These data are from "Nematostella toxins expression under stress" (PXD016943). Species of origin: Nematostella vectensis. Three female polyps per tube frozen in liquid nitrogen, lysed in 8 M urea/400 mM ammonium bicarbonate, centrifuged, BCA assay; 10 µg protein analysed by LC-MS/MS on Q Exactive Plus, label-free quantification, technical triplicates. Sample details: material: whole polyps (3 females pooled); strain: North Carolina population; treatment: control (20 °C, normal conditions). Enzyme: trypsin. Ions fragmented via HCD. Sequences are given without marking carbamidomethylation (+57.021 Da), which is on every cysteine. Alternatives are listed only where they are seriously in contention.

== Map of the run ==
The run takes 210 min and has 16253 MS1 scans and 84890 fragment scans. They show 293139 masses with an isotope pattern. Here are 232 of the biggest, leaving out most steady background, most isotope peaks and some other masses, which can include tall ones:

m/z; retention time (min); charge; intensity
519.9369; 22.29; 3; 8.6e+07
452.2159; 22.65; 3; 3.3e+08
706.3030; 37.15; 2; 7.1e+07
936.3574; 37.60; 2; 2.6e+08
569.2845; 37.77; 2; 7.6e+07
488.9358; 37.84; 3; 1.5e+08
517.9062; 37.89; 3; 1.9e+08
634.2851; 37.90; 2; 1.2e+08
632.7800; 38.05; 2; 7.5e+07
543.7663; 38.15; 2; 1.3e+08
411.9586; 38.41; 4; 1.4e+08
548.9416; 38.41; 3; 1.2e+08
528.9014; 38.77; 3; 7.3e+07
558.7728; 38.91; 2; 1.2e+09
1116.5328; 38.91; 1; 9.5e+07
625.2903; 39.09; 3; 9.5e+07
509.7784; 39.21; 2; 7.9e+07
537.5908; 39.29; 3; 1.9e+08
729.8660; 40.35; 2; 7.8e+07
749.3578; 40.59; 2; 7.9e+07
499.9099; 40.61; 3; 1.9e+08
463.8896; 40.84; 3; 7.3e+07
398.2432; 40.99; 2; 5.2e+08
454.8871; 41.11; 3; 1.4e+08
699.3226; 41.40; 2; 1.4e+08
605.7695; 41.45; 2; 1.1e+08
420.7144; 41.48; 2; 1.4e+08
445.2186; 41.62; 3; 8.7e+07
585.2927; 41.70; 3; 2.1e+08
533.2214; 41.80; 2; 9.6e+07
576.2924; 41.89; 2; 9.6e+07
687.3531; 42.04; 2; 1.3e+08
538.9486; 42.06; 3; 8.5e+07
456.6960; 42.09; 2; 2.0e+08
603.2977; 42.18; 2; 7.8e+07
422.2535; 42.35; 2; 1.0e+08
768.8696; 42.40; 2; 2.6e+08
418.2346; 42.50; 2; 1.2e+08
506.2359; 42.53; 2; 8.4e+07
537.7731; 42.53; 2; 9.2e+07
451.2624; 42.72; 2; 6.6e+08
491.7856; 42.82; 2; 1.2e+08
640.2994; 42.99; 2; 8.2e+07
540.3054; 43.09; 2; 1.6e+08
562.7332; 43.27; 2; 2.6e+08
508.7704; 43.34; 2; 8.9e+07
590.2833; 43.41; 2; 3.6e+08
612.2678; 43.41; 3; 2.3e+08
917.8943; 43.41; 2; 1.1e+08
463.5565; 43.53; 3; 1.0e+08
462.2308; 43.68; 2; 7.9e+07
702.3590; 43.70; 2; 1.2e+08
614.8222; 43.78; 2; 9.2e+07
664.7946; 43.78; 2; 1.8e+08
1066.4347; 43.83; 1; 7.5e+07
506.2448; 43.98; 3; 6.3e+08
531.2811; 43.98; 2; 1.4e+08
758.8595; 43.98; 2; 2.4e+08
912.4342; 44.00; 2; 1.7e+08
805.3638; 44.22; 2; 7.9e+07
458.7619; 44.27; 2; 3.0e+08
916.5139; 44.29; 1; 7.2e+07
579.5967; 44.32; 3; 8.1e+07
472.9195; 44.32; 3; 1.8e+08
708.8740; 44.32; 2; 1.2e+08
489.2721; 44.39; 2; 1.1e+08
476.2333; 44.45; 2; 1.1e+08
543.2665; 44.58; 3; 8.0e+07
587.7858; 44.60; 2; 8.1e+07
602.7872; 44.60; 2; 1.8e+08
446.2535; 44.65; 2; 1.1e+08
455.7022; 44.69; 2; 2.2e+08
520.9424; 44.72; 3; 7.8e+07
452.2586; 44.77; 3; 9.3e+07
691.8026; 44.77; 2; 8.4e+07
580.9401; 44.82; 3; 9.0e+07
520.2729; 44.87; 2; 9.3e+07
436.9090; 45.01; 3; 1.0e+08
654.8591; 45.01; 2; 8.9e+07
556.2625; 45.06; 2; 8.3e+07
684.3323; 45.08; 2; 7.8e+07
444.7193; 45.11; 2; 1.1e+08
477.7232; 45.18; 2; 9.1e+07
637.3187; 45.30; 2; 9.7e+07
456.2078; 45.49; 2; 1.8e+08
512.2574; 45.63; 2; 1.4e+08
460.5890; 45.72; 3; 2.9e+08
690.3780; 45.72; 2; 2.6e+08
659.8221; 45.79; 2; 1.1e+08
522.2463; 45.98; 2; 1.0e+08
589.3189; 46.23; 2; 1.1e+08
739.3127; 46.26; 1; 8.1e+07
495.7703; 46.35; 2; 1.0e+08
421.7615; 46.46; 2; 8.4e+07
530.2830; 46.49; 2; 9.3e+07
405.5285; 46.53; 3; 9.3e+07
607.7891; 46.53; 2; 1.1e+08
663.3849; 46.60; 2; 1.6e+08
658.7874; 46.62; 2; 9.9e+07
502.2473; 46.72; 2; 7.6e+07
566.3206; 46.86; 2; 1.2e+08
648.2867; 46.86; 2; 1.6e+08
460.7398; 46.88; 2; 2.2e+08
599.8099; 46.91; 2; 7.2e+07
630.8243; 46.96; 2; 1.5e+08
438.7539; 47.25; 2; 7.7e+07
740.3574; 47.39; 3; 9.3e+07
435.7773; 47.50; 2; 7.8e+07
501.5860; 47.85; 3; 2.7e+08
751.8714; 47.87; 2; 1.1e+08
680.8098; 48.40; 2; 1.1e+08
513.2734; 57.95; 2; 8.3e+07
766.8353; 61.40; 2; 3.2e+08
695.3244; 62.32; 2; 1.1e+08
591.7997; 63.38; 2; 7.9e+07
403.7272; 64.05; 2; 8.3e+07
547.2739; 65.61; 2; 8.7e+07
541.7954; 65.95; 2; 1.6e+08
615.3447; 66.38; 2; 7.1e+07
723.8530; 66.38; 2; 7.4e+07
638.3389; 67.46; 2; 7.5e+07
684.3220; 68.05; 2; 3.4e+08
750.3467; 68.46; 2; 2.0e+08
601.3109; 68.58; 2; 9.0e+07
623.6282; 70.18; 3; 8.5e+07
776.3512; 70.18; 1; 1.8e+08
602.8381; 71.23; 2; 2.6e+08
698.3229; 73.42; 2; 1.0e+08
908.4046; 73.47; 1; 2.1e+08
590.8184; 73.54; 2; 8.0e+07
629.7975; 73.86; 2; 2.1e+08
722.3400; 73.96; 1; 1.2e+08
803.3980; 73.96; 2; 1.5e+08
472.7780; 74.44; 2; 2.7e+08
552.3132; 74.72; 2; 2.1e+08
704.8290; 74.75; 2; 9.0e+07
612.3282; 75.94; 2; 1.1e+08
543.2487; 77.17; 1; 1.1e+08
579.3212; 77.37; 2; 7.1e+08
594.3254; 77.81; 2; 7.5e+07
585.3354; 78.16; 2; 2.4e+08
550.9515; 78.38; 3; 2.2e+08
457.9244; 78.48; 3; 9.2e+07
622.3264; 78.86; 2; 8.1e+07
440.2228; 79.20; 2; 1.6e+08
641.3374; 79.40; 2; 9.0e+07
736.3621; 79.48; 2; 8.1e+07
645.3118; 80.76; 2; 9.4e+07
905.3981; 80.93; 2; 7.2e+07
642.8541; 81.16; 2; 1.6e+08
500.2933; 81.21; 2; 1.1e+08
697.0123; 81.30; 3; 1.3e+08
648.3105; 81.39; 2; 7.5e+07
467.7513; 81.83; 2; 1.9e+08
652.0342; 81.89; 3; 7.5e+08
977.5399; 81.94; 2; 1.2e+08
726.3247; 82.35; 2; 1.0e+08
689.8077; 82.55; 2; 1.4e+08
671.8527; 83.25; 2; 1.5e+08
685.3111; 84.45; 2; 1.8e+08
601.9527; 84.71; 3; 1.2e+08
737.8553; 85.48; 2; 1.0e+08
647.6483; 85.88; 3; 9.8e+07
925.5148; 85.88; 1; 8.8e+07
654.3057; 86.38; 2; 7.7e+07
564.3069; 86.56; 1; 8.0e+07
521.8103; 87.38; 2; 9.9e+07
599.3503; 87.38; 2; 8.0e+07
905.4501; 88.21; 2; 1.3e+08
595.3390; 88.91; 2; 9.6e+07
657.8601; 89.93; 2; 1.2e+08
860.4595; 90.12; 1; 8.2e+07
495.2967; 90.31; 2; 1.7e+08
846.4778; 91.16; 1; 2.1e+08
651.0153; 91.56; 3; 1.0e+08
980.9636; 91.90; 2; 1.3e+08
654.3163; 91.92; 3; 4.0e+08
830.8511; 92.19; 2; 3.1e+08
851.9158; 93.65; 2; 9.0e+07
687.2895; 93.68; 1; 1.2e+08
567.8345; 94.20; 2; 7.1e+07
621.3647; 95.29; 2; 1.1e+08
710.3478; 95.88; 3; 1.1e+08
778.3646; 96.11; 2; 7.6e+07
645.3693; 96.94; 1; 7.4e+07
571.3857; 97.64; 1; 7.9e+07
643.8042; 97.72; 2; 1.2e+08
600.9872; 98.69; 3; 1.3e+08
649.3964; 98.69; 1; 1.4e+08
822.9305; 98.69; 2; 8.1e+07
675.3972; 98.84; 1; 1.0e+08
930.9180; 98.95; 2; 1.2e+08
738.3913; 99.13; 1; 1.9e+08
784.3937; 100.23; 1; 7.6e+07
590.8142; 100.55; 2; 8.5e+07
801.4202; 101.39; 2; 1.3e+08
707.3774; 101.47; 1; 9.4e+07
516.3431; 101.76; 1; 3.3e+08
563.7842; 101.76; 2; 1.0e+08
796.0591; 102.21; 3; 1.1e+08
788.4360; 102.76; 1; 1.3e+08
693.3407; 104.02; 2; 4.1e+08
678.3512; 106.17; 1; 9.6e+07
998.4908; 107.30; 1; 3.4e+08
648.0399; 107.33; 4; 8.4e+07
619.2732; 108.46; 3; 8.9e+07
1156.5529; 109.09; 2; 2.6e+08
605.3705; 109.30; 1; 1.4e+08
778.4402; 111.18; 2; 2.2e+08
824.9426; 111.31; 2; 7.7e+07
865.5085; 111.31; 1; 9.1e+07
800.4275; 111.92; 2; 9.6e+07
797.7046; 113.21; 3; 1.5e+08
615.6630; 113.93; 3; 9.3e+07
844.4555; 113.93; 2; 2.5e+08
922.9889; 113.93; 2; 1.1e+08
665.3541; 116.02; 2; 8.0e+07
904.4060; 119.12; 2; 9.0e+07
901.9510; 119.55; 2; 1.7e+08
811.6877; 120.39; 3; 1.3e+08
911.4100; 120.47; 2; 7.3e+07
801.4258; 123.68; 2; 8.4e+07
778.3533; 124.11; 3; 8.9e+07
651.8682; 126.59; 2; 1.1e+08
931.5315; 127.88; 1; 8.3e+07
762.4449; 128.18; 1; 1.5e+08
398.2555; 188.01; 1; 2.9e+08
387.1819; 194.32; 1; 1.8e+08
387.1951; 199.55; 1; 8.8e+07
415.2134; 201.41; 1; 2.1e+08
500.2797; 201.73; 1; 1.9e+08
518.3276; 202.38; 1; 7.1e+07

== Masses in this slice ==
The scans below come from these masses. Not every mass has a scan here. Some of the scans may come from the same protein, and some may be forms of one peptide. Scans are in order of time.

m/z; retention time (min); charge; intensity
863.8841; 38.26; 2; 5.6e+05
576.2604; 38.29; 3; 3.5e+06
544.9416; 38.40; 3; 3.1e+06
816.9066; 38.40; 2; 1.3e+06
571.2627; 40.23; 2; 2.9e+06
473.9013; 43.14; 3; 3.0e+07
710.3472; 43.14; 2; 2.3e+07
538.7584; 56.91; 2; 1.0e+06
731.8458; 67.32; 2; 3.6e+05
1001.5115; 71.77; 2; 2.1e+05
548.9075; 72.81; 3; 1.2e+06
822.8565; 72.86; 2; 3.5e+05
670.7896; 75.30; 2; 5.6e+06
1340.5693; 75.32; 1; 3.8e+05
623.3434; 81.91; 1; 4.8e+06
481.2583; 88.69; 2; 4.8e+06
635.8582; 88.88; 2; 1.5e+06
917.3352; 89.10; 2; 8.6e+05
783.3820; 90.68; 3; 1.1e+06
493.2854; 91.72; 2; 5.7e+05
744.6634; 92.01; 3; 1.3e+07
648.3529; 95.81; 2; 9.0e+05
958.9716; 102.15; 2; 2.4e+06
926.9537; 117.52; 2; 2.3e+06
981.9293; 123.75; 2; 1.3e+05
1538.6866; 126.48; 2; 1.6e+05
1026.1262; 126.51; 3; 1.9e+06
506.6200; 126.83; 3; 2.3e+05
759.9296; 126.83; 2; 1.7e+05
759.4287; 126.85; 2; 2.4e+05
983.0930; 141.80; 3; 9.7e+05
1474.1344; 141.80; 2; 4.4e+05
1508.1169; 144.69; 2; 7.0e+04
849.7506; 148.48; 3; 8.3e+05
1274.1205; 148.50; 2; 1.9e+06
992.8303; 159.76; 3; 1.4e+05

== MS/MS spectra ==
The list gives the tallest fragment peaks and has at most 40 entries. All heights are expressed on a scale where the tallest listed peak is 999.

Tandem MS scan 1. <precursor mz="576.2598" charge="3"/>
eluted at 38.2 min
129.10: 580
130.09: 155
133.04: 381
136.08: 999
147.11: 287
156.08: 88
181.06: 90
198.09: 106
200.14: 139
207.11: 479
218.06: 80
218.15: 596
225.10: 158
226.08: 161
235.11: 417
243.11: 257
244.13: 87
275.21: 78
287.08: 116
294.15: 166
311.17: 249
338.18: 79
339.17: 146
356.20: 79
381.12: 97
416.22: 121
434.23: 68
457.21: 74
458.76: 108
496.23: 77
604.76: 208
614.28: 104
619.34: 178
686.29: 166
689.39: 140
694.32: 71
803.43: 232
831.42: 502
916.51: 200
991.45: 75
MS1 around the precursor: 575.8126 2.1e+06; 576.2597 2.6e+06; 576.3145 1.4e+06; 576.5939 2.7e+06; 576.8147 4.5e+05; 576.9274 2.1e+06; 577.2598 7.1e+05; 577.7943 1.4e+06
What each peak is:
- 129.10: y1-H2O
- 130.09: y1-NH3
- 133.04: imm C(cam)
- 136.08: imm Y
- 147.11: y1
- 200.14: y2-H2O
- 218.06: int. GC
- 218.15: y2
- 225.10: b2-H2O
- 226.08: b2-NH3
- 243.11: b2
- 338.18: b3-H2O
- 339.17: b3-NH3
- 356.20: b3
- 381.12: int. YGC
- 416.22: y8(2+)
- 434.23: y4
- 496.23: y9(2+)
- 604.76: y11(2+)
- 614.28: int. PDGKTD
- 619.34: y6
- 686.29: y12(2+)
- 831.42: y8
- 991.45: y9
Putative IDs:
- QNIYGCCPDGKTDAK (99%)
Source protein: ShKT domain-containing protein (NEMVEDRAFT_v1g214461, A7SMA6)

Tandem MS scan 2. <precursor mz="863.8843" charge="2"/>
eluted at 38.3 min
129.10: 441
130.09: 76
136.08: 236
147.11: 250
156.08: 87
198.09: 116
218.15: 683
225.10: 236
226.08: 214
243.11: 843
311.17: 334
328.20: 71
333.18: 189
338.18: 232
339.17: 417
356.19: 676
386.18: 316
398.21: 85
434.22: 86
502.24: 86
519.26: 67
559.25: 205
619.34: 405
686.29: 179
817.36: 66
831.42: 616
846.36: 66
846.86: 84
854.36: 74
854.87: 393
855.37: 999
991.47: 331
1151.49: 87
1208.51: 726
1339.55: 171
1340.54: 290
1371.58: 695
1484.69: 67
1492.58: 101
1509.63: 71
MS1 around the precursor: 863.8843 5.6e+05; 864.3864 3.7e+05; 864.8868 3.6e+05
The same neutral mass as scan 1, in a different charge state and at about the same time. Shared peaks include scan 1's b3, y1, y2, y4, y6, y8, y9 and y12(2+).
What each peak is:
- 129.10: y1-H2O
- 130.09: y1-NH3
- 136.08: imm Y
- 147.11: y1
- 218.15: y2
- 225.10: b2-H2O
- 226.08: b2-NH3
- 243.11: b2
- 328.20: a3
- 333.18: y3
- 338.18: b3-H2O
- 339.17: b3-NH3
- 356.19: b3
- 398.21: int. PDGK
- 434.22: y4
- 502.24: b4-NH3
- 519.26: b4
- 559.25: b5-NH3
- 619.34: y6
- 686.29: y12(2+)
- 831.42: y8
- 854.87: precursor-H2O(2+)
- 855.37: precursor-NH3(2+)
- 991.47: y9
- 1151.49: y10
- 1208.51: y11
- 1371.58: y12
- 1492.58: b13-NH3
- 1509.63: b13
Putative IDs:
- QNIYGCCPDGKTDAK (99%)
Source protein: ShKT domain-containing protein (NEMVEDRAFT_v1g214461, A7SMA6)

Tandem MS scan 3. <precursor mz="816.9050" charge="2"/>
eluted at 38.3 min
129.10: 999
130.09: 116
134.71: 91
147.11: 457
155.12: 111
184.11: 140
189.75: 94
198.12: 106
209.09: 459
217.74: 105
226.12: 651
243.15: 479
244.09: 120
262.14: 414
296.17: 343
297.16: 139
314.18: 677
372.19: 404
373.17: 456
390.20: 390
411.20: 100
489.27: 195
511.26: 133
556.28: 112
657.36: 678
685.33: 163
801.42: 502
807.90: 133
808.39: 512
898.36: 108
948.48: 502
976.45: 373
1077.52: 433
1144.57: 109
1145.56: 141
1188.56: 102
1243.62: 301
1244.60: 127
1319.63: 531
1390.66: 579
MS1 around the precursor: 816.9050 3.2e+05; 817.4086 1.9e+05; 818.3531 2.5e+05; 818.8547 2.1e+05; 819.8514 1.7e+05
What each peak is:
- 129.10: y1-H2O
- 130.09: y1-NH3
- 147.11: y1
- 226.12: b2-NH3
- 243.15: b2
- 244.09: int. QD
- 262.14: y2
- 296.17: b3-H2O
- 297.16: b3-NH3
- 314.18: b3
- 372.19: y3-H2O
- 373.17: y3-NH3
- 390.20: y3
- 411.20: b4-NH3
- 489.27: y4
- 556.28: b5
- 657.36: y6
- 685.33: b6
- 801.42: y8
- 807.90: precursor-H2O(2+)
- 808.39: precursor-NH3(2+)
- 948.48: y9
- 976.45: b9
- 1077.52: y10
- 1188.56: y11-NH3
- 1243.62: b12
- 1319.63: y12
- 1390.66: y13
Putative IDs:
- NKANQEFGSPAVQDK (99%)
Source protein: Uncharacterized protein (NEMVEDRAFT_v1g242082, A7S0Z4)

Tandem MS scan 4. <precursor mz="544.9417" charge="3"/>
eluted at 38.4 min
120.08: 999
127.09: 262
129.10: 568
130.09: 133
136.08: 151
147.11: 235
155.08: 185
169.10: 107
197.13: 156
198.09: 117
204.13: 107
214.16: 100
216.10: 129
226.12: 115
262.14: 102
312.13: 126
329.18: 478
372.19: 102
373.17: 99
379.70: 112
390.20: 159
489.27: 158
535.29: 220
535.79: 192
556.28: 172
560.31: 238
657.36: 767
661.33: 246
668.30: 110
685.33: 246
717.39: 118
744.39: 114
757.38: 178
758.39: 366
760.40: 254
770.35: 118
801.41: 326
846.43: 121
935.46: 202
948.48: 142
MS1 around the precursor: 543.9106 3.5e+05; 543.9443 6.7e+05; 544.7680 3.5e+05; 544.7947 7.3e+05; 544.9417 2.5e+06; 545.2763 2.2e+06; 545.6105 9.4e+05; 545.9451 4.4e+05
Same neutral mass as scan 3, in a different charge state and at about the same time. Shared peaks include that scan's b6, y1, y2, y3, y4, y6, y8 and y9.
What each peak is:
- 120.08: imm F
- 129.10: y1-H2O
- 130.09: y1-NH3
- 147.11: y1
- 169.10: int. PA
- 226.12: b2-NH3
- 262.14: y2
- 329.18: y6(2+)
- 372.19: y3-H2O
- 373.17: y3-NH3
- 390.20: y3
- 489.27: y4
- 556.28: b5
- 560.31: y5
- 657.36: y6
- 668.30: b6-NH3
- 685.33: b6
- 744.39: y7
- 801.41: y8
- 948.48: y9
Putative IDs:
- NKANQEFGSPAVQDK (99%)
Source protein: Uncharacterized protein (NEMVEDRAFT_v1g242082, A7S0Z4)

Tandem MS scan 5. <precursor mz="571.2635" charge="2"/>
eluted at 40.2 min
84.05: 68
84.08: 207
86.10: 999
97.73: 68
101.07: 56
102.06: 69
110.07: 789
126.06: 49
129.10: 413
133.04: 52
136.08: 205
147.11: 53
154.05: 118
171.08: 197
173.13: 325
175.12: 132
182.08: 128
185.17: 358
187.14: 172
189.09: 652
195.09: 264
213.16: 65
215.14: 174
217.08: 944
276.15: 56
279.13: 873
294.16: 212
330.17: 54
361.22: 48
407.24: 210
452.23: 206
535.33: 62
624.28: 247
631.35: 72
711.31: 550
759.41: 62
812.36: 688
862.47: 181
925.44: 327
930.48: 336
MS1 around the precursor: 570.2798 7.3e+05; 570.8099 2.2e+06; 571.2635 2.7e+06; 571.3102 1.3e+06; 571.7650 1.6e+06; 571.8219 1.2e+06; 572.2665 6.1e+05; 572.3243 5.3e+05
What each peak is:
- 84.05: imm E-H2O
- 86.10: imm L/I
- 102.06: imm E
- 136.08: imm Y
- 175.12: y1
- 187.14: int. LT-CO
- 189.09: a2
- 215.14: int. LT
- 217.08: b2
- 330.17: b3
- 452.23: y3
- 624.28: y5
- 711.31: y6
- 812.36: y7
- 925.44: y8
Putative IDs:
- SELTSGDYNR (99%)
Source protein: ShKT domain-containing protein (NEMVEDRAFT_v1g214461, A7SMA6)

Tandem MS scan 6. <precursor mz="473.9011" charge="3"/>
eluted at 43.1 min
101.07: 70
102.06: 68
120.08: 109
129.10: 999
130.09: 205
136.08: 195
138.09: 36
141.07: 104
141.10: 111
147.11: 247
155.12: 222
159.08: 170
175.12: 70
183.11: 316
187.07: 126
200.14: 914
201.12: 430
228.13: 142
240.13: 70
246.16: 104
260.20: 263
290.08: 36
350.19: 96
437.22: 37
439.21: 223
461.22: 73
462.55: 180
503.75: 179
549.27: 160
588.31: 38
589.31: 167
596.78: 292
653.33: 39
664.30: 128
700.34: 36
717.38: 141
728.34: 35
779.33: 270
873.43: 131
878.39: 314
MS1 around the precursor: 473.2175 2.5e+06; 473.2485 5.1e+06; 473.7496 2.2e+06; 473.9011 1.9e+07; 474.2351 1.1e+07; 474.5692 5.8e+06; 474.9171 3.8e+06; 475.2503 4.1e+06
What each peak is:
- 102.06: imm E
- 129.10: y1-H2O
- 130.09: y1-NH3
- 147.11: y1
- 159.08: int. GE-CO
- 187.07: int. GE
- 200.14: a2
- 228.13: b2
- 260.20: y2
- 290.08: int. CE
- 503.75: y8(2+)
- 549.27: y4
- 596.78: y10(2+)
- 653.33: y11(2+)
- 664.30: y5
- 779.33: y6
- 878.39: y7
Putative IDs:
- NLGEKVDDCELK (99%)
Source protein: EF-hand domain-containing protein (NEMVEDRAFT_v1g209417, A7SAV1)

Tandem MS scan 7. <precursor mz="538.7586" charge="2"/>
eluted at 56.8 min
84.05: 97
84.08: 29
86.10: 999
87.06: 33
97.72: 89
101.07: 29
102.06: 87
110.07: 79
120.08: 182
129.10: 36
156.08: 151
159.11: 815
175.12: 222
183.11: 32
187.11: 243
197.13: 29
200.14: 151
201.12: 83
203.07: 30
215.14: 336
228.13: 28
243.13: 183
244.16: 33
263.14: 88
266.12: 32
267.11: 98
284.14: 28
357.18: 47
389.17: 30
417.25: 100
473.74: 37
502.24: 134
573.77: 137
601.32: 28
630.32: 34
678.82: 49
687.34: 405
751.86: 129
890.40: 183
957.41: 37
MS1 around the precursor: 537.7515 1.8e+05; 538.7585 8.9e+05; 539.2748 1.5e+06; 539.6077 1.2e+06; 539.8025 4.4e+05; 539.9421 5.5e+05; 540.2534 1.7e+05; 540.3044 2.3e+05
What each peak is:
- 84.05: imm Q-NH3
- 101.07: imm Q
- 110.07: imm H
- 120.08: imm F
- 156.08: y1
- 159.11: a2
- 187.11: b2
- 266.12: y2-H2O
- 267.11: y2-NH3
- 284.14: y2
- 389.17: b4
- 502.24: y4
- 601.32: y5
- 890.40: y8
Putative IDs:
- SVSDSVFAQH (99%)
Source protein: Uncharacterized protein (NEMVEDRAFT_v1g242082, A7S0Z4)

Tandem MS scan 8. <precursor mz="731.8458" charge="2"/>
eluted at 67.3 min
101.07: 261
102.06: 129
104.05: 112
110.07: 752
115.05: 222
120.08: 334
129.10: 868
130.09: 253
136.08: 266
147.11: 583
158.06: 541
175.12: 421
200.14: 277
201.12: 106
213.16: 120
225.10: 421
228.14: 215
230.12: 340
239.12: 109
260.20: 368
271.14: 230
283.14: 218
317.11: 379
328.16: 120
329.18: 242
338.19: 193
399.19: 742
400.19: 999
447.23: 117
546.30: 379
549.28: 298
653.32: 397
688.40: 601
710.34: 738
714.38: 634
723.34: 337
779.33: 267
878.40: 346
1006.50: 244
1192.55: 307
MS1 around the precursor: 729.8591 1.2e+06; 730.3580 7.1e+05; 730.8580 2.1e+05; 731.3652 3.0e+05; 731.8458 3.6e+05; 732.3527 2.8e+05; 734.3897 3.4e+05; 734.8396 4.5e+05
Relative to scan 6, this peptide measures about 43.00 Da heavier. The peaks in common include that scan's y1, y2, y4, y6, y7 and y11(2+).
What each peak is:
- 102.06: imm E
- 129.10: y1-H2O
- 130.09: y1-NH3
- 147.11: y1
- 158.06: b1
- 260.20: y2
- 271.14: b2
- 328.16: b3
- 549.28: y4
- 653.32: y11(2+)
- 723.34: precursor-NH3(2+)
- 779.33: y6
- 878.40: y7
- 1006.50: y8
- 1192.55: y10
Putative IDs:
- (carb)-NLGEKVDDCELK (90%)
Source protein: EF-hand domain-containing protein (NEMVEDRAFT_v1g209417, A7SAV1)

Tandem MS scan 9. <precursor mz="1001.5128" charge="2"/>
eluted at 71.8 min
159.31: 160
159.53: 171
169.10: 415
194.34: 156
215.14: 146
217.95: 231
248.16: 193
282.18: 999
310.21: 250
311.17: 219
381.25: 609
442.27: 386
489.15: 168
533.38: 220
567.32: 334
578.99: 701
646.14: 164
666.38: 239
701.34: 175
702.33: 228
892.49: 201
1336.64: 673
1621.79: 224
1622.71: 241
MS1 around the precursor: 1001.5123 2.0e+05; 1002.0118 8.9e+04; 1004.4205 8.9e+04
What each peak is:
- 169.10: b2
- 248.16: y2
- 282.18: b3
- 310.21: int. PIV
- 381.25: b4
- 567.32: b6
- 666.38: b7
- 892.49: y8
- 1336.64: y12
- 1621.79: y15
Putative IDs:
- APIVADVSQNDSTTNLQTK (90%)
Source protein: C2H2-type domain-containing protein (NEMVEDRAFT_v1g201344, A7RS72)

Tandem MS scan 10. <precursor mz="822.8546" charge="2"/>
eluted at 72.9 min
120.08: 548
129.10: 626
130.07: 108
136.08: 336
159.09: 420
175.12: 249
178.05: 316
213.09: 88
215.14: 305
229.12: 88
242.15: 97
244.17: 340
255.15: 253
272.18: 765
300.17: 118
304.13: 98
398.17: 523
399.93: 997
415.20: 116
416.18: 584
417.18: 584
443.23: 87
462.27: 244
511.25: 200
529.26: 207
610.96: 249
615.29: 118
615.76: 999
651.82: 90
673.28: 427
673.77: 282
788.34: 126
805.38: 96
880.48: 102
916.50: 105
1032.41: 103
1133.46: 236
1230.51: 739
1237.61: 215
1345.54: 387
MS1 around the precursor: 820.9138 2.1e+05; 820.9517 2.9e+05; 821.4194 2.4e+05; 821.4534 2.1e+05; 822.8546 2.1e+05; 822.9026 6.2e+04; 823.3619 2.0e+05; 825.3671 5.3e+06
What each peak is:
- 159.09: imm W
- 175.12: y1
- 272.18: a2
- 300.17: b2
- 415.20: b3
- 615.76: y10(2+)
- 673.28: y11(2+)
- 788.34: y6
- 1032.41: y8
- 1133.46: y9
- 1230.51: y10
- 1345.54: y11
Putative IDs:
- WLDPTEDDHMTER (99%)
Source protein: PLAT domain-containing protein (NEMVEDRAFT_v1g110002, A7S9K1)

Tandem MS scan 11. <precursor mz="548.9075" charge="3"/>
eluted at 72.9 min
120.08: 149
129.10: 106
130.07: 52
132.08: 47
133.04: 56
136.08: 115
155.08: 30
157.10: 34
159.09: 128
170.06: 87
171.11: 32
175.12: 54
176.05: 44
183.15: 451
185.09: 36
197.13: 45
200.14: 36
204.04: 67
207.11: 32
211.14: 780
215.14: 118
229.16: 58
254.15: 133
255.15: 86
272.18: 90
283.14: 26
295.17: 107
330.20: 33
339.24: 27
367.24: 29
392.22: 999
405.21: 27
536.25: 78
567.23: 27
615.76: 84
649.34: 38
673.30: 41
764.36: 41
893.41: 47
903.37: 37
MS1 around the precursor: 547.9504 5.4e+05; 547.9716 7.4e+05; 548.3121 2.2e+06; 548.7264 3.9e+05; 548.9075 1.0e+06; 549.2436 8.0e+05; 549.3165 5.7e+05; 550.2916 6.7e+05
What each peak is:
- 159.09: imm W
- 175.12: y1
- 272.18: a2
- 405.21: y3
- 536.25: y4
- 567.23: y9(2+)
- 615.76: y10(2+)
- 903.37: y7
Putative IDs:
- WLDPTEDDHMTER (90%)
Source protein: PLAT domain-containing protein (NEMVEDRAFT_v1g110002, A7S9K1)

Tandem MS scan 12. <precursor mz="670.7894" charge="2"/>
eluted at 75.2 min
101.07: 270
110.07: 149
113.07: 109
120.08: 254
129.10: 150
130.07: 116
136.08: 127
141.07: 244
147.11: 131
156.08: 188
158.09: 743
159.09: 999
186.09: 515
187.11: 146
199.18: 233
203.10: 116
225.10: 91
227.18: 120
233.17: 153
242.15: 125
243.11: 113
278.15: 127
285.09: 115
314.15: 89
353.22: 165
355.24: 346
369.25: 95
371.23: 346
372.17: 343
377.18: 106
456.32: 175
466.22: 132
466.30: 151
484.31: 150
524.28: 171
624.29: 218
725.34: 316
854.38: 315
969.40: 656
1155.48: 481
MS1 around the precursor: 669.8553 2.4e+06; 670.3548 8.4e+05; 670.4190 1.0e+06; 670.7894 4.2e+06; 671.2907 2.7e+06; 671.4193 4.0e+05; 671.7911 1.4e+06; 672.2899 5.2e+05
What each peak is:
- 129.10: y1-H2O
- 147.11: y1
- 158.09: a2
- 159.09: imm W
- 186.09: b2
- 278.15: y2
- 372.17: b3
- 466.22: y4
- 624.29: y6
- 725.34: y7
- 854.38: y8
- 969.40: y9
- 1155.48: y10
Putative IDs:
- NAWDETGTGMMK (99%)
Source protein: EF-hand domain-containing protein (NEMVEDRAFT_v1g209417, A7SAV1)

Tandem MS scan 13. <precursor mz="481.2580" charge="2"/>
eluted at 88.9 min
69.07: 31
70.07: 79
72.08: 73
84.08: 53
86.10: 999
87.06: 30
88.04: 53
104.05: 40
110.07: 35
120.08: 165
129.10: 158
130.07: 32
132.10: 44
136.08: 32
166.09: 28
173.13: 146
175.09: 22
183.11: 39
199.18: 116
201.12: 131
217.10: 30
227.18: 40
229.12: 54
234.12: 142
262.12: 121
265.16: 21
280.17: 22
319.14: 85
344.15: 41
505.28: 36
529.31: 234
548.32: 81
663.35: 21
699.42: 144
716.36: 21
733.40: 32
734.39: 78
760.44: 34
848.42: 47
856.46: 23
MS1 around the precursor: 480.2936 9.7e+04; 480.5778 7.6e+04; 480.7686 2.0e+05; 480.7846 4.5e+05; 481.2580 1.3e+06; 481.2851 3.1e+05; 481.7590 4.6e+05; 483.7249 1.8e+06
What each peak is:
- 84.08: imm K-NH3
- 86.10: imm L/I
- 87.06: imm N
- 88.04: imm D
- 104.05: imm M
- 132.10: y1
- 201.12: a2
- 229.12: b2
- 344.15: b3
- 505.28: y4
- 716.36: y6-NH3
- 733.40: y6
- 848.42: y7
Putative IDs:
- IDDLKNML (80%)
Source protein: EF-hand domain-containing protein (NEMVEDRAFT_v1g209417, A7SAV1), if the peptide is right

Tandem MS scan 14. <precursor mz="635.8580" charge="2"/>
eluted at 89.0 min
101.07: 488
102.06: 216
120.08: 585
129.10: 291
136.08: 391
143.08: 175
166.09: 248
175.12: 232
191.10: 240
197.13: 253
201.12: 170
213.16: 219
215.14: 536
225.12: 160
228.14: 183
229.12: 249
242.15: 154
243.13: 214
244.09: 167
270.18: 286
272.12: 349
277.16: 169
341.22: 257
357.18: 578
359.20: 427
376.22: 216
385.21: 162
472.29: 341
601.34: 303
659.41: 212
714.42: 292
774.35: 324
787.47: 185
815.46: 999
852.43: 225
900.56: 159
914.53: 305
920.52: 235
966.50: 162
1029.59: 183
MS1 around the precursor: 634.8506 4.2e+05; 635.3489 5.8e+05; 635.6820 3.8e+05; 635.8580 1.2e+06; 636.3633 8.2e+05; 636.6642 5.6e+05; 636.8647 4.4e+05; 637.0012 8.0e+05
What each peak is:
- 101.07: imm Q
- 102.06: imm E
- 175.12: y1
- 201.12: a2
- 229.12: b2
- 357.18: b3
- 359.20: y3
- 472.29: y4
- 601.34: y5
- 714.42: y6
- 815.46: y7
- 914.53: y8
Putative IDs:
- LDQVTLEIPSR (99%)
Source protein: PLAT domain-containing protein (NEMVEDRAFT_v1g110002, A7S9K1)

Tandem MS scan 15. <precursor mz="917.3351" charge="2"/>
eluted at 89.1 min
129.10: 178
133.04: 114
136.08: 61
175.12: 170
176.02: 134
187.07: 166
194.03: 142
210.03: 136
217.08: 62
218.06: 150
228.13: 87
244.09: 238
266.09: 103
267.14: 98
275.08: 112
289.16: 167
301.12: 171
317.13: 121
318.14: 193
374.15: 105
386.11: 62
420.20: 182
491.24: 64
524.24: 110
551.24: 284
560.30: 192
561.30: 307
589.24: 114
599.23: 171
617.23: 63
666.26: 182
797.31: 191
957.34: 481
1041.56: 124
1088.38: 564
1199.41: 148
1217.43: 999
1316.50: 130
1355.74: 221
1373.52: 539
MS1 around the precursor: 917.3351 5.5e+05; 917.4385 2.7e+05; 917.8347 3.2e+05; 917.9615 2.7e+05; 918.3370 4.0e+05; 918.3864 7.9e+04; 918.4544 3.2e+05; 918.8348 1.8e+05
What each peak is:
- 133.04: imm C(cam)
- 175.12: y1
- 187.07: int. GE
- 218.06: int. GC
- 244.09: b3
- 275.08: int. GCG
- 289.16: y2
- 301.12: b4
- 317.13: int. CGV
- 374.15: int. GCGV
- 420.20: y3
- 551.24: y4
- 589.24: a7
- 599.23: b7-H2O
- 617.23: b7
- 797.31: y6
- 957.34: y7
- 1088.38: y8
- 1199.41: y9-H2O
- 1217.43: y9
- 1316.50: y10
- 1373.52: y11
Putative IDs:
- GGEGCGVEMCMDMMNR (99%)
Source protein: ShKT domain-containing protein (NEMVEDRAFT_v1g214461, A7SMA6)

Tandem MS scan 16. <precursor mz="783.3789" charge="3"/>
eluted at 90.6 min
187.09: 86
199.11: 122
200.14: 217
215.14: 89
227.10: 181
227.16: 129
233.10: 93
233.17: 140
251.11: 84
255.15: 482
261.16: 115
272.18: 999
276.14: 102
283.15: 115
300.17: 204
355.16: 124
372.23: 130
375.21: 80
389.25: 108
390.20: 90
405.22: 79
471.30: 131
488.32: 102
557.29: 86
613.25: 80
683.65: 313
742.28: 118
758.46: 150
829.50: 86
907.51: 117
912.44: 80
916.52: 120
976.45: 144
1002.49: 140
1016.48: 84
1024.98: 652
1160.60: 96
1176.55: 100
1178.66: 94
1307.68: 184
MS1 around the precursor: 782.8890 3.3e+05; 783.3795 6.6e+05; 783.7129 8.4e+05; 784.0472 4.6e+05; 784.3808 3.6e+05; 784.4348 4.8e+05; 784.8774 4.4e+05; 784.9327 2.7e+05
What each peak is:
- 199.11: int. PE-CO
- 227.10: int. PE
- 272.18: a2
- 300.17: b2
- 355.16: int. PEQ
- 372.23: y3-NH3
- 389.25: y3
- 471.30: y4-NH3
- 488.32: y4
- 613.25: int. PEQEE
- 683.65: y18(3+)
- 758.46: y7
- 829.50: y8
- 916.52: y9
- 976.45: y17(2+)
- 1016.48: y18-NH3(2+)
- 1024.98: y18(2+)
- 1160.60: y11
- 1307.68: y12
Putative IDs:
- WLPEQEEEFEDSAGNVVNKK (90%)
Source protein: Matrin-type domain-containing protein (NEMVEDRAFT_v1g209929, A7SBZ5)

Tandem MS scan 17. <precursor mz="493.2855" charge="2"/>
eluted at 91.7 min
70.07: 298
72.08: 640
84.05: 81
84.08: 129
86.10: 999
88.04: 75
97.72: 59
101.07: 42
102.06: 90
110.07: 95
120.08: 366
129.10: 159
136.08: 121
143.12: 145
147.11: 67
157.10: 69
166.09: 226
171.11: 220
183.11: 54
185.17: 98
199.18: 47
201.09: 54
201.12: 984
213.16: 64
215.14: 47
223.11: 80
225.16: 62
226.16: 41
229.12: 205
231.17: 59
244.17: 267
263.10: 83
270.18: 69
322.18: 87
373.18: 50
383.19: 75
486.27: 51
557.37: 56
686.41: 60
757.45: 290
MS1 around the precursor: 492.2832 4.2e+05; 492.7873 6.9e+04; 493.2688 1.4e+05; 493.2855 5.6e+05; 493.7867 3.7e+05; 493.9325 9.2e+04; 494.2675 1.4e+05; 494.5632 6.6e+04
What each peak is:
- 70.07: imm P
- 84.05: imm E-H2O
- 84.08: imm K-NH3
- 86.10: imm L/I
- 88.04: a1
- 102.06: imm E
- 129.10: y1-H2O
- 147.11: y1
- 201.09: int. AE
- 201.12: a2
- 226.16: y2-H2O
- 229.12: b2
- 244.17: y2
- 270.18: y5-H2O(2+)
- 557.37: y5
- 686.41: y6
- 757.45: y7
Putative IDs:
- DIAELSLPK (99%)
Source protein: E2 NEDD8-conjugating enzyme (NEMVEDRAFT_v1g171977, A7SLW2)

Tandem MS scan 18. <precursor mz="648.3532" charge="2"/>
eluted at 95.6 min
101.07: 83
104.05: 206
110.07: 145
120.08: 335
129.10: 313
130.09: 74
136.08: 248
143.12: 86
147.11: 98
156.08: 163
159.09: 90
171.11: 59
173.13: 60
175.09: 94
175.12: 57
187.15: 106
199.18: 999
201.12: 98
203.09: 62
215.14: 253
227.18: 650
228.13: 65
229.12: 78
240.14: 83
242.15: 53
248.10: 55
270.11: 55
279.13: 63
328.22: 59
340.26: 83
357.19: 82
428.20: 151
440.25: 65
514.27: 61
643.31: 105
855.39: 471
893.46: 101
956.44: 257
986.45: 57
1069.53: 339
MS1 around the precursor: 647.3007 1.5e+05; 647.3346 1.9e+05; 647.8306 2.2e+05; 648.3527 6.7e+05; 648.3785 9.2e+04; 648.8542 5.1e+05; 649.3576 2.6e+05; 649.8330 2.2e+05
What each peak is:
- 120.08: imm F
- 129.10: y1-H2O
- 130.09: y1-NH3
- 136.08: imm Y
- 147.11: y1
- 187.15: int. IT-CO
- 199.18: a2
- 215.14: int. IT
- 227.18: b2
- 328.22: int. IIT
- 340.26: b3
- 428.20: y7(2+)
- 514.27: y4
- 643.31: y5
- 855.39: y7
- 956.44: y8
- 1069.53: y9
Putative IDs:
- LIITPDEGFYK (99%)
Source protein: E2 NEDD8-conjugating enzyme (NEMVEDRAFT_v1g171977, A7SLW2)

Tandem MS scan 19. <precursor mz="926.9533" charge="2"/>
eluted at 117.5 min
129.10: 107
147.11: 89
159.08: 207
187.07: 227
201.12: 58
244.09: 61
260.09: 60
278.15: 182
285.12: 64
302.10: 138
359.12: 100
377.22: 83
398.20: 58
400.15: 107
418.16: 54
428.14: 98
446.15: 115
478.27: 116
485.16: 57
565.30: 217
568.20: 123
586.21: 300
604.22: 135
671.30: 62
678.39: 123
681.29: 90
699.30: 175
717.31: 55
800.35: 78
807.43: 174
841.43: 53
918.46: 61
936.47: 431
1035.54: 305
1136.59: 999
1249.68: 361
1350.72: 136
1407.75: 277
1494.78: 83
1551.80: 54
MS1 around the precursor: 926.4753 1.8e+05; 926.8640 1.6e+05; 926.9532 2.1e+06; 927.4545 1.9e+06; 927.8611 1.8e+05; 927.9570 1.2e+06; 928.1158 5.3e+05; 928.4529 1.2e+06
What each peak is:
- 129.10: y1-H2O
- 147.11: y1
- 159.08: a2
- 187.07: b2
- 201.12: int. TV
- 244.09: int. ADG
- 260.09: int. DGS
- 278.15: y2
- 302.10: b3
- 359.12: b4
- 377.22: y3
- 418.16: a5
- 428.14: b5-H2O
- 446.15: b5
- 478.27: y4
- 485.16: b6-H2O
- 565.30: y5
- 586.21: b7-H2O
- 604.22: b7
- 678.39: y6
- 699.30: b8-H2O
- 717.31: b8
- 800.35: b9-H2O
- 807.43: y7
- 918.46: y8-H2O
- 936.47: y8
- 1035.54: y9
- 1136.59: y10
- 1249.68: y11
- 1350.72: y12
- 1407.75: y13
- 1494.78: y14
- 1551.80: y15
Putative IDs:
- DADGSGTITVEELSTVMK (99%)
Source protein: EF-hand domain-containing protein (NEMVEDRAFT_v1g209417, A7SAV1)

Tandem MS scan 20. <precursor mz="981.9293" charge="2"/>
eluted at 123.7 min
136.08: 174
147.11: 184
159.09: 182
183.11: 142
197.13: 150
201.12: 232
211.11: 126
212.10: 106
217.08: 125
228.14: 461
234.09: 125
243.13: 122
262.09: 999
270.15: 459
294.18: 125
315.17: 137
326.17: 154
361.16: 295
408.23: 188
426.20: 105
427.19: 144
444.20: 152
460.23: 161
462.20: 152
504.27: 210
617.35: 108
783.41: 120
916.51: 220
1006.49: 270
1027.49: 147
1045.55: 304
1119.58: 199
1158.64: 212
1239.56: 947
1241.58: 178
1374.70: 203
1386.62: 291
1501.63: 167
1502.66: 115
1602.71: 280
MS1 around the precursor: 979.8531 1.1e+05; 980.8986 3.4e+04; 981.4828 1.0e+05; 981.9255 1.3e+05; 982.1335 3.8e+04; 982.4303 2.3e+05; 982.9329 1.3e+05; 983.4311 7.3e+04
What each peak is:
- 147.11: y1
- 183.11: int. VT-H2O
- 201.12: int. VT
- 217.08: int. TD
- 228.14: int. LN
- 234.09: a2
- 262.09: b2
- 294.18: y2
- 361.16: b3
- 408.23: y3
- 462.20: b4
- 783.41: y6
- 1239.56: y10
- 1386.62: y11
- 1501.63: y12
- 1602.71: y13
Putative IDs:
- TCVTDFPDEDDFLNFK (99%)
Source protein: E2 NEDD8-conjugating enzyme (NEMVEDRAFT_v1g171977, A7SLW2)

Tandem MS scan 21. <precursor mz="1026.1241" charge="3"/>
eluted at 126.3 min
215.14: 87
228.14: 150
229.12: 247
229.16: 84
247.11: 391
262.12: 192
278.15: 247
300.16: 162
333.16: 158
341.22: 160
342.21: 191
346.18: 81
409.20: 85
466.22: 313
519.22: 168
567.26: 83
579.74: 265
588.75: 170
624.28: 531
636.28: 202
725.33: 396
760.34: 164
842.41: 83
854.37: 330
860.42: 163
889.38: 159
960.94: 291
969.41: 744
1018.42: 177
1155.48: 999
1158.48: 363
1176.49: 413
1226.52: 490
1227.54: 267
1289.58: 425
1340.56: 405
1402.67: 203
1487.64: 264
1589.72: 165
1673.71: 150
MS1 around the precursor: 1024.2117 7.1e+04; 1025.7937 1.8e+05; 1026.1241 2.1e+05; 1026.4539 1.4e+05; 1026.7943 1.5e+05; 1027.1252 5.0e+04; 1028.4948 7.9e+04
What each peak is:
- 215.14: int. TI
- 229.12: int. ID
- 262.12: int. FN
- 278.15: y2
- 300.16: int. IDA
- 333.16: int. AFN
- 342.21: int. IID
- 409.20: y3
- 466.22: y4
- 567.26: y5
- 579.74: b10-H2O(2+)
- 588.75: b10(2+)
- 624.28: y6
- 636.28: b11-H2O(2+)
- 725.33: y7
- 760.34: b6
- 854.37: y8
- 889.38: b7
- 960.94: b17(2+)
- 969.41: y9
- 1018.42: b8
- 1155.48: y10
- 1158.48: b10-H2O
- 1176.49: b10
- 1226.52: y11
- 1289.58: b11
- 1340.56: y12
- 1402.67: b12
- 1487.64: y13
- 1673.71: y15
Putative IDs:
- KMNQEEEEGTIIDAFNAWDETGTGMMK with an M+1 precursor (99%)
Source protein: EF-hand domain-containing protein (NEMVEDRAFT_v1g209417, A7SAV1)

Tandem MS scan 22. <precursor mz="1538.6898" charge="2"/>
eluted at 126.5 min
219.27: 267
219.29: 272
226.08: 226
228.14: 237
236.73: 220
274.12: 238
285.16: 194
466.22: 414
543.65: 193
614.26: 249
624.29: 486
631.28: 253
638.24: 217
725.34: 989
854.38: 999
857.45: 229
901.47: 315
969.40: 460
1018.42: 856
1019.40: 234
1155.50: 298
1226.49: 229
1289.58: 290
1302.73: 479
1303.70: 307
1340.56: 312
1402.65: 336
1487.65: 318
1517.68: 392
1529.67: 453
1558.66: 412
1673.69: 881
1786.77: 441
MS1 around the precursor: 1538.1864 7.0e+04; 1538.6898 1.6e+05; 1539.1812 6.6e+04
What each peak is:
- 466.22: y4
- 614.26: b5-NH3
- 624.29: y6
- 631.28: b5
- 725.34: y7
- 854.38: y8
- 969.40: y9
- 1018.42: b8
- 1155.50: y10
- 1289.58: b11
- 1340.56: y12
- 1402.65: b12
- 1487.65: y13
- 1517.68: b13
- 1529.67: precursor-NH3(2+)
- 1558.66: y14
- 1673.69: y15
- 1786.77: y16
Putative IDs:
- KMNQEEEEGTIIDAFNAWDETGTGMMK with an M+1 precursor (99%)
Source protein: EF-hand domain-containing protein (NEMVEDRAFT_v1g209417, A7SAV1)

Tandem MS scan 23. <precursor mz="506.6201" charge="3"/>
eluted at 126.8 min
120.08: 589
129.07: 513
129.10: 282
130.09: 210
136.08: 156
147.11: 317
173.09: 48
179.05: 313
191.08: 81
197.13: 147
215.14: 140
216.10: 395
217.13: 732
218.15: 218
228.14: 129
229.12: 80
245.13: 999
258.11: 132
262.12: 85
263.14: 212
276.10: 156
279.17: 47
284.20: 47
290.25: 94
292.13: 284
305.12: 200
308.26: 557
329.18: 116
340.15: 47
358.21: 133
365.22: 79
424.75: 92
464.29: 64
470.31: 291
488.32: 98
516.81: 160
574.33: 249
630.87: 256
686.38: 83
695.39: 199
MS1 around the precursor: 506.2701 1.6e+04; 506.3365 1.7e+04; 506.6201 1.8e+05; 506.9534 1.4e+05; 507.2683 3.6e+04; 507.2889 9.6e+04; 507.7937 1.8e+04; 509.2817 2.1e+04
What each peak is:
- 120.08: imm F
- 129.07: b2
- 129.10: y1-H2O
- 130.09: y1-NH3
- 147.11: y1
- 218.15: y2
- 258.11: b3
- 365.22: y3
- 424.75: y7(2+)
- 464.29: y4
- 516.81: y9(2+)
- 574.33: y10(2+)
- 630.87: y11(2+)
- 686.38: y12-H2O(2+)
- 695.39: y12(2+)
Putative IDs:
- GAELDALIRDVFAK (99%)
Source protein: EF-hand domain-containing protein (NEMVEDRAFT_v1g201060, A7RRJ4)

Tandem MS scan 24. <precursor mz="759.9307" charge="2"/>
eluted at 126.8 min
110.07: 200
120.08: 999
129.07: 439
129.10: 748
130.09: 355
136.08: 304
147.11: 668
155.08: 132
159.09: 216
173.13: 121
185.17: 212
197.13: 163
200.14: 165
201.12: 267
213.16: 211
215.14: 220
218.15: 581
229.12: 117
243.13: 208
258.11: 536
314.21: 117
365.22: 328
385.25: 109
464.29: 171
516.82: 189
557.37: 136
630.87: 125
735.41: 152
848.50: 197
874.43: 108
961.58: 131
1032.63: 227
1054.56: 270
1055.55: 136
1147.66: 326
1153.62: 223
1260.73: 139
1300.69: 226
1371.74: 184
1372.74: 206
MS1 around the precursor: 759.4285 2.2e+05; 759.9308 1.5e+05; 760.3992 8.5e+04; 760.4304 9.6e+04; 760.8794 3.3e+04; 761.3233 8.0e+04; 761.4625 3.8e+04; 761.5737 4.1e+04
What each peak is:
- 120.08: imm F
- 129.07: b2
- 129.10: y1-H2O
- 130.09: y1-NH3
- 147.11: y1
- 200.14: y2-H2O
- 201.12: y2-NH3
- 215.14: int. EL-CO
- 218.15: y2
- 229.12: int. LD
- 243.13: int. EL
- 258.11: b3
- 365.22: y3
- 464.29: y4
- 516.82: y9(2+)
- 630.87: y11(2+)
- 735.41: y6
- 848.50: y7
- 961.58: y8
- 1032.63: y9
- 1054.56: b10
- 1147.66: y10
- 1153.62: b11
- 1260.73: y11
- 1300.69: b12
- 1371.74: b13
- 1372.74: y12-NH3
Putative IDs:
- GAELDALIRDVFAK with an M+1 precursor (99%)
Source protein: EF-hand domain-containing protein (NEMVEDRAFT_v1g201060, A7RRJ4)

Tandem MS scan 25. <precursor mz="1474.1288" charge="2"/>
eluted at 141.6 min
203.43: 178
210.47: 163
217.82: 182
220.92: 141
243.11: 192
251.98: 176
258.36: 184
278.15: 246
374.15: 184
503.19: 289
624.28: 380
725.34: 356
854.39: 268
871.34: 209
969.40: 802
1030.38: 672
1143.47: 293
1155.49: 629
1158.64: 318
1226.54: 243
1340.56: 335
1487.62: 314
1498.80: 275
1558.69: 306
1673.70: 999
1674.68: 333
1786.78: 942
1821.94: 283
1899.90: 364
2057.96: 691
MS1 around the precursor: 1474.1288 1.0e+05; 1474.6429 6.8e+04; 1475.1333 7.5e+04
Relative to scan 12, this peptide measures about 1606.68 Da heavier. Recurring here: scan 12's y2, y6, y7, y8, y9 and y10.
What each peak is:
- 243.11: int. NQ
- 278.15: y2
- 374.15: b3
- 503.19: b4
- 624.28: y6
- 725.34: y7
- 854.39: y8
- 969.40: y9
- 1030.38: b9-H2O
- 1143.47: b10-H2O
- 1155.49: y10
- 1226.54: y11
- 1340.56: y12
- 1487.62: y13
- 1558.69: y14
- 1673.70: y15
- 1786.78: y16
- 1899.90: y17
- 2057.96: y19
Putative IDs:
- MNQEEEEGTIIDAFNAWDETGTGMMK (99%)
Source protein: EF-hand domain-containing protein (NEMVEDRAFT_v1g209417, A7SAV1)

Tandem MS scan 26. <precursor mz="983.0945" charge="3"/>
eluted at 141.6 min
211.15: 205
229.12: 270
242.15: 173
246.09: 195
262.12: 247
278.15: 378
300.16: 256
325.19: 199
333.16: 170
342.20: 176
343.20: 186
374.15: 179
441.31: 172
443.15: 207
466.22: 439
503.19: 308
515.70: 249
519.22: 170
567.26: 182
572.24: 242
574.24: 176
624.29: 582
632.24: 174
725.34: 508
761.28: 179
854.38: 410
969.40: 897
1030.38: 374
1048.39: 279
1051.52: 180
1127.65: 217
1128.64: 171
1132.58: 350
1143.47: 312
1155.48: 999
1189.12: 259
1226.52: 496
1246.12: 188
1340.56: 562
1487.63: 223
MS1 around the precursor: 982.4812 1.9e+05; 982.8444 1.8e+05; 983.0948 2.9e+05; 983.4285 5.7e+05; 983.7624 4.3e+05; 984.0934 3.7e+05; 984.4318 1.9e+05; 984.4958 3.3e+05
The same neutral mass as scan 25, in a different charge state and at about the same time. The peaks in common include that scan's y6, y7, y8, y9, y10, y11, y12 and y13.
What each peak is:
- 229.12: int. ID
- 246.09: b2
- 262.12: int. FN
- 278.15: y2
- 300.16: int. IDA
- 333.16: int. AFN
- 342.20: int. IID
- 374.15: b3
- 466.22: y4
- 503.19: b4
- 567.26: y5
- 624.29: y6
- 632.24: b5
- 725.34: y7
- 761.28: b6
- 854.38: y8
- 969.40: y9
- 1030.38: b9-H2O
- 1048.39: b9
- 1143.47: b10-H2O
- 1155.48: y10
- 1226.52: y11
- 1340.56: y12
- 1487.63: y13
Putative IDs:
- MNQEEEEGTIIDAFNAWDETGTGMMK (99%)
Source protein: EF-hand domain-containing protein (NEMVEDRAFT_v1g209417, A7SAV1)

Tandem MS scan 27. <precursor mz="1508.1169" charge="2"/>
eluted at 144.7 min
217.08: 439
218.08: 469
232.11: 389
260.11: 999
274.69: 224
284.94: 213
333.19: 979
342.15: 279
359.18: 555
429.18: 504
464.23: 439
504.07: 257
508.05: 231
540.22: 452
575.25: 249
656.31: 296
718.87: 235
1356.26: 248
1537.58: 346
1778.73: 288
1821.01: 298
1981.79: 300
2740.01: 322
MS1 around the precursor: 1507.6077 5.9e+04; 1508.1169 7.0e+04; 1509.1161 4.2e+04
What each peak is:
- 217.08: int. SE
- 232.11: a2
- 260.11: b2
- 333.19: y2
- 342.15: b3-NH3
- 359.18: b3
- 429.18: b4-NH3
- 464.23: y3
- 575.25: b5
- 656.31: b6-H2O
- 1537.58: y11
Putative IDs:
- QMVSEVDEDGSGEIDFDEFCEMMWK with an M+2 precursor (90%)
Source protein: EF-hand domain-containing protein (NEMVEDRAFT_v1g209417, A7SAV1)

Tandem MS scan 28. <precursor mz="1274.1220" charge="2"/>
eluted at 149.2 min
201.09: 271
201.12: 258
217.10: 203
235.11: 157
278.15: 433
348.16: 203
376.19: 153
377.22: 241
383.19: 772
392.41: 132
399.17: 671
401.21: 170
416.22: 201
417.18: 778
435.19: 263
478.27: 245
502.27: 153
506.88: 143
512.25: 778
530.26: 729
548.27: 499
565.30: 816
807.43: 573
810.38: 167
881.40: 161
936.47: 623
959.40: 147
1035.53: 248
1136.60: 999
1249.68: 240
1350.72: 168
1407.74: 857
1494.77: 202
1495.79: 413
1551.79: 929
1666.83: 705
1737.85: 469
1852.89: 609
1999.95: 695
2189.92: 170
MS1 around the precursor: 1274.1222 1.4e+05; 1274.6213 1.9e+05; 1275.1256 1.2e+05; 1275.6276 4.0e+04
Compared with scan 19, this peptide measures about 694.34 Da heavier. Shared peaks include scan 19's y8, y9, y10, y11, y12, y13, y14 and y15. Moved by the same mass: scan 19's b2 to 881.40 (b8 here).
What each peak is:
- 201.09: b2
- 201.12: int. SL
- 217.10: int. FS-H2O
- 235.11: int. FS
- 278.15: y2
- 348.16: b3
- 377.22: y3
- 417.18: b4-H2O
- 435.19: b4
- 478.27: y4
- 530.26: b5-H2O
- 548.27: b5
- 565.30: y5
- 807.43: y7
- 810.38: b7
- 881.40: b8
- 936.47: y8
- 1035.53: y9
- 1136.60: y10
- 1249.68: y11
- 1350.72: y12
- 1407.74: y13
- 1494.77: y14
- 1551.79: y15
- 1666.83: y16
- 1737.85: y17
- 1852.89: y18
- 1999.95: y19
Putative IDs:
- EAFSLFDADGSGTITVEELSTVMK (99%)
Source protein: EF-hand domain-containing protein (NEMVEDRAFT_v1g209417, A7SAV1)

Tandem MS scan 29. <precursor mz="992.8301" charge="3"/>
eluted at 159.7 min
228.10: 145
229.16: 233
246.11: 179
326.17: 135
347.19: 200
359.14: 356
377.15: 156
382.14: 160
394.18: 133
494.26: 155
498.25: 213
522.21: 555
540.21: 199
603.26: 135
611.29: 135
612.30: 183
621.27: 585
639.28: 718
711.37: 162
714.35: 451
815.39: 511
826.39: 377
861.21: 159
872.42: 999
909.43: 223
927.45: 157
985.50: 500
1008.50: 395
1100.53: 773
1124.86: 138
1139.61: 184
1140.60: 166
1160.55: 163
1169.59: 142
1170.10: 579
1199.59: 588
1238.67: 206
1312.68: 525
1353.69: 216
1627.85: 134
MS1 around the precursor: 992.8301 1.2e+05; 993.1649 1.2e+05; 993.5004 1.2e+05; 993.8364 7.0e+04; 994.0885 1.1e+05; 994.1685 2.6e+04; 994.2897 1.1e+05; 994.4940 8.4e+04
What each peak is: -
Putative IDs: no reliable match

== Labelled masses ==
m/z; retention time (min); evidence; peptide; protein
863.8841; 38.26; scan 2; QNIYGCCPDGKTDAK; ShKT domain-containing protein (A7SMA6)
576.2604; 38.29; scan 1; QNIYGCCPDGKTDAK; ShKT domain-containing protein (A7SMA6)
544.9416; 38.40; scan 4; NKANQEFGSPAVQDK; Uncharacterized protein (A7S0Z4)
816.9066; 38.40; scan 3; NKANQEFGSPAVQDK; Uncharacterized protein (A7S0Z4)
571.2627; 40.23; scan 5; SELTSGDYNR; ShKT domain-containing protein (A7SMA6)
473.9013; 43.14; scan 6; NLGEKVDDCELK; EF-hand domain-containing protein (A7SAV1)
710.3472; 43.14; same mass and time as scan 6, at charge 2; NLGEKVDDCELK; EF-hand domain-containing protein (A7SAV1)
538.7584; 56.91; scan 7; SVSDSVFAQH; Uncharacterized protein (A7S0Z4)
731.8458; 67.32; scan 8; (carb)-NLGEKVDDCELK; EF-hand domain-containing protein (A7SAV1)
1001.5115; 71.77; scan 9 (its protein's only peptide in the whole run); APIVADVSQNDSTTNLQTK; C2H2-type domain-containing protein (A7RS72) (rests on one peptide)
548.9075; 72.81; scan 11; WLDPTEDDHMTER; PLAT domain-containing protein (A7S9K1)
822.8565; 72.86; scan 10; WLDPTEDDHMTER; PLAT domain-containing protein (A7S9K1)
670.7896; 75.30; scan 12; NAWDETGTGMMK; EF-hand domain-containing protein (A7SAV1)
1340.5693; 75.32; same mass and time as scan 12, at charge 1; NAWDETGTGMMK; EF-hand domain-containing protein (A7SAV1)
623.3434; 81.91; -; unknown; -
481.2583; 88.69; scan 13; IDDLKNML (uncertain); EF-hand domain-containing protein (A7SAV1), if the peptide is right
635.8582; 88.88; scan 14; LDQVTLEIPSR; PLAT domain-containing protein (A7S9K1)
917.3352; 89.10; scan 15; GGEGCGVEMCMDMMNR; ShKT domain-containing protein (A7SMA6)
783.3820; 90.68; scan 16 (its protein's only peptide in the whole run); WLPEQEEEFEDSAGNVVNKK; Matrin-type domain-containing protein (A7SBZ5) (rests on one peptide)
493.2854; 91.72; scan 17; DIAELSLPK; E2 NEDD8-conjugating enzyme (A7SLW2)
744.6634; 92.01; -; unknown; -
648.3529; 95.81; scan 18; LIITPDEGFYK; E2 NEDD8-conjugating enzyme (A7SLW2)
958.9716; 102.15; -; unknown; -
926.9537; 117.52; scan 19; DADGSGTITVEELSTVMK; EF-hand domain-containing protein (A7SAV1)
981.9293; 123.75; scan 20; TCVTDFPDEDDFLNFK; E2 NEDD8-conjugating enzyme (A7SLW2)
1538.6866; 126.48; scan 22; KMNQEEEEGTIIDAFNAWDETGTGMMK with an M+1 precursor; EF-hand domain-containing protein (A7SAV1)
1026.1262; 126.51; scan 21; KMNQEEEEGTIIDAFNAWDETGTGMMK with an M+1 precursor; EF-hand domain-containing protein (A7SAV1)
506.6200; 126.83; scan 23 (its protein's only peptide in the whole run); GAELDALIRDVFAK; EF-hand domain-containing protein (A7RRJ4) (rests on one peptide)
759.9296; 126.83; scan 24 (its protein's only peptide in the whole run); GAELDALIRDVFAK with an M+1 precursor; EF-hand domain-containing protein (A7RRJ4) (rests on one peptide)
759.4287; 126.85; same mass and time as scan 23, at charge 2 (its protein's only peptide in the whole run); GAELDALIRDVFAK; EF-hand domain-containing protein (A7RRJ4) (rests on one peptide)
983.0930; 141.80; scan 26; MNQEEEEGTIIDAFNAWDETGTGMMK; EF-hand domain-containing protein (A7SAV1)
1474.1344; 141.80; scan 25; MNQEEEEGTIIDAFNAWDETGTGMMK; EF-hand domain-containing protein (A7SAV1)
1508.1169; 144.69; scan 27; QMVSEVDEDGSGEIDFDEFCEMMWK with an M+2 precursor; EF-hand domain-containing protein (A7SAV1)
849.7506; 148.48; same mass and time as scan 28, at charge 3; EAFSLFDADGSGTITVEELSTVMK; EF-hand domain-containing protein (A7SAV1)
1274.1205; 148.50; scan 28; EAFSLFDADGSGTITVEELSTVMK; EF-hand domain-containing protein (A7SAV1)
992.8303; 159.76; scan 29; unknown; -

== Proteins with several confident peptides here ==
- Scans 1, 2, 5 and 15: 3 peptides of ShKT domain-containing protein (NEMVEDRAFT_v1g214461, A7SMA6). These scans cover residues 47-61, 64-79 and 95-104 of its 176 residues.
- Scans 3, 4 and 7: 2 peptides of Uncharacterized protein (NEMVEDRAFT_v1g242082, A7S0Z4). These scans cover residues 403-417 and 424-433 of its 466 residues.
- Scans 6, 8, 12, 19, 21, 22, 25, 26, 27 and 28: 7 peptides of EF-hand domain-containing protein (NEMVEDRAFT_v1g209417, A7SAV1). These scans cover residues 29-116 of its 155 residues. Scan 13 may belong here too.
- Scans 10, 11 and 14: 2 peptides of PLAT domain-containing protein (NEMVEDRAFT_v1g110002, A7S9K1). These scans cover residues 87-97 and 108-120 of its 126 residues.
- Scans 17, 18 and 20: 3 peptides of E2 NEDD8-conjugating enzyme (NEMVEDRAFT_v1g171977, A7SLW2). These scans cover residues 34-69 of its 181 residues.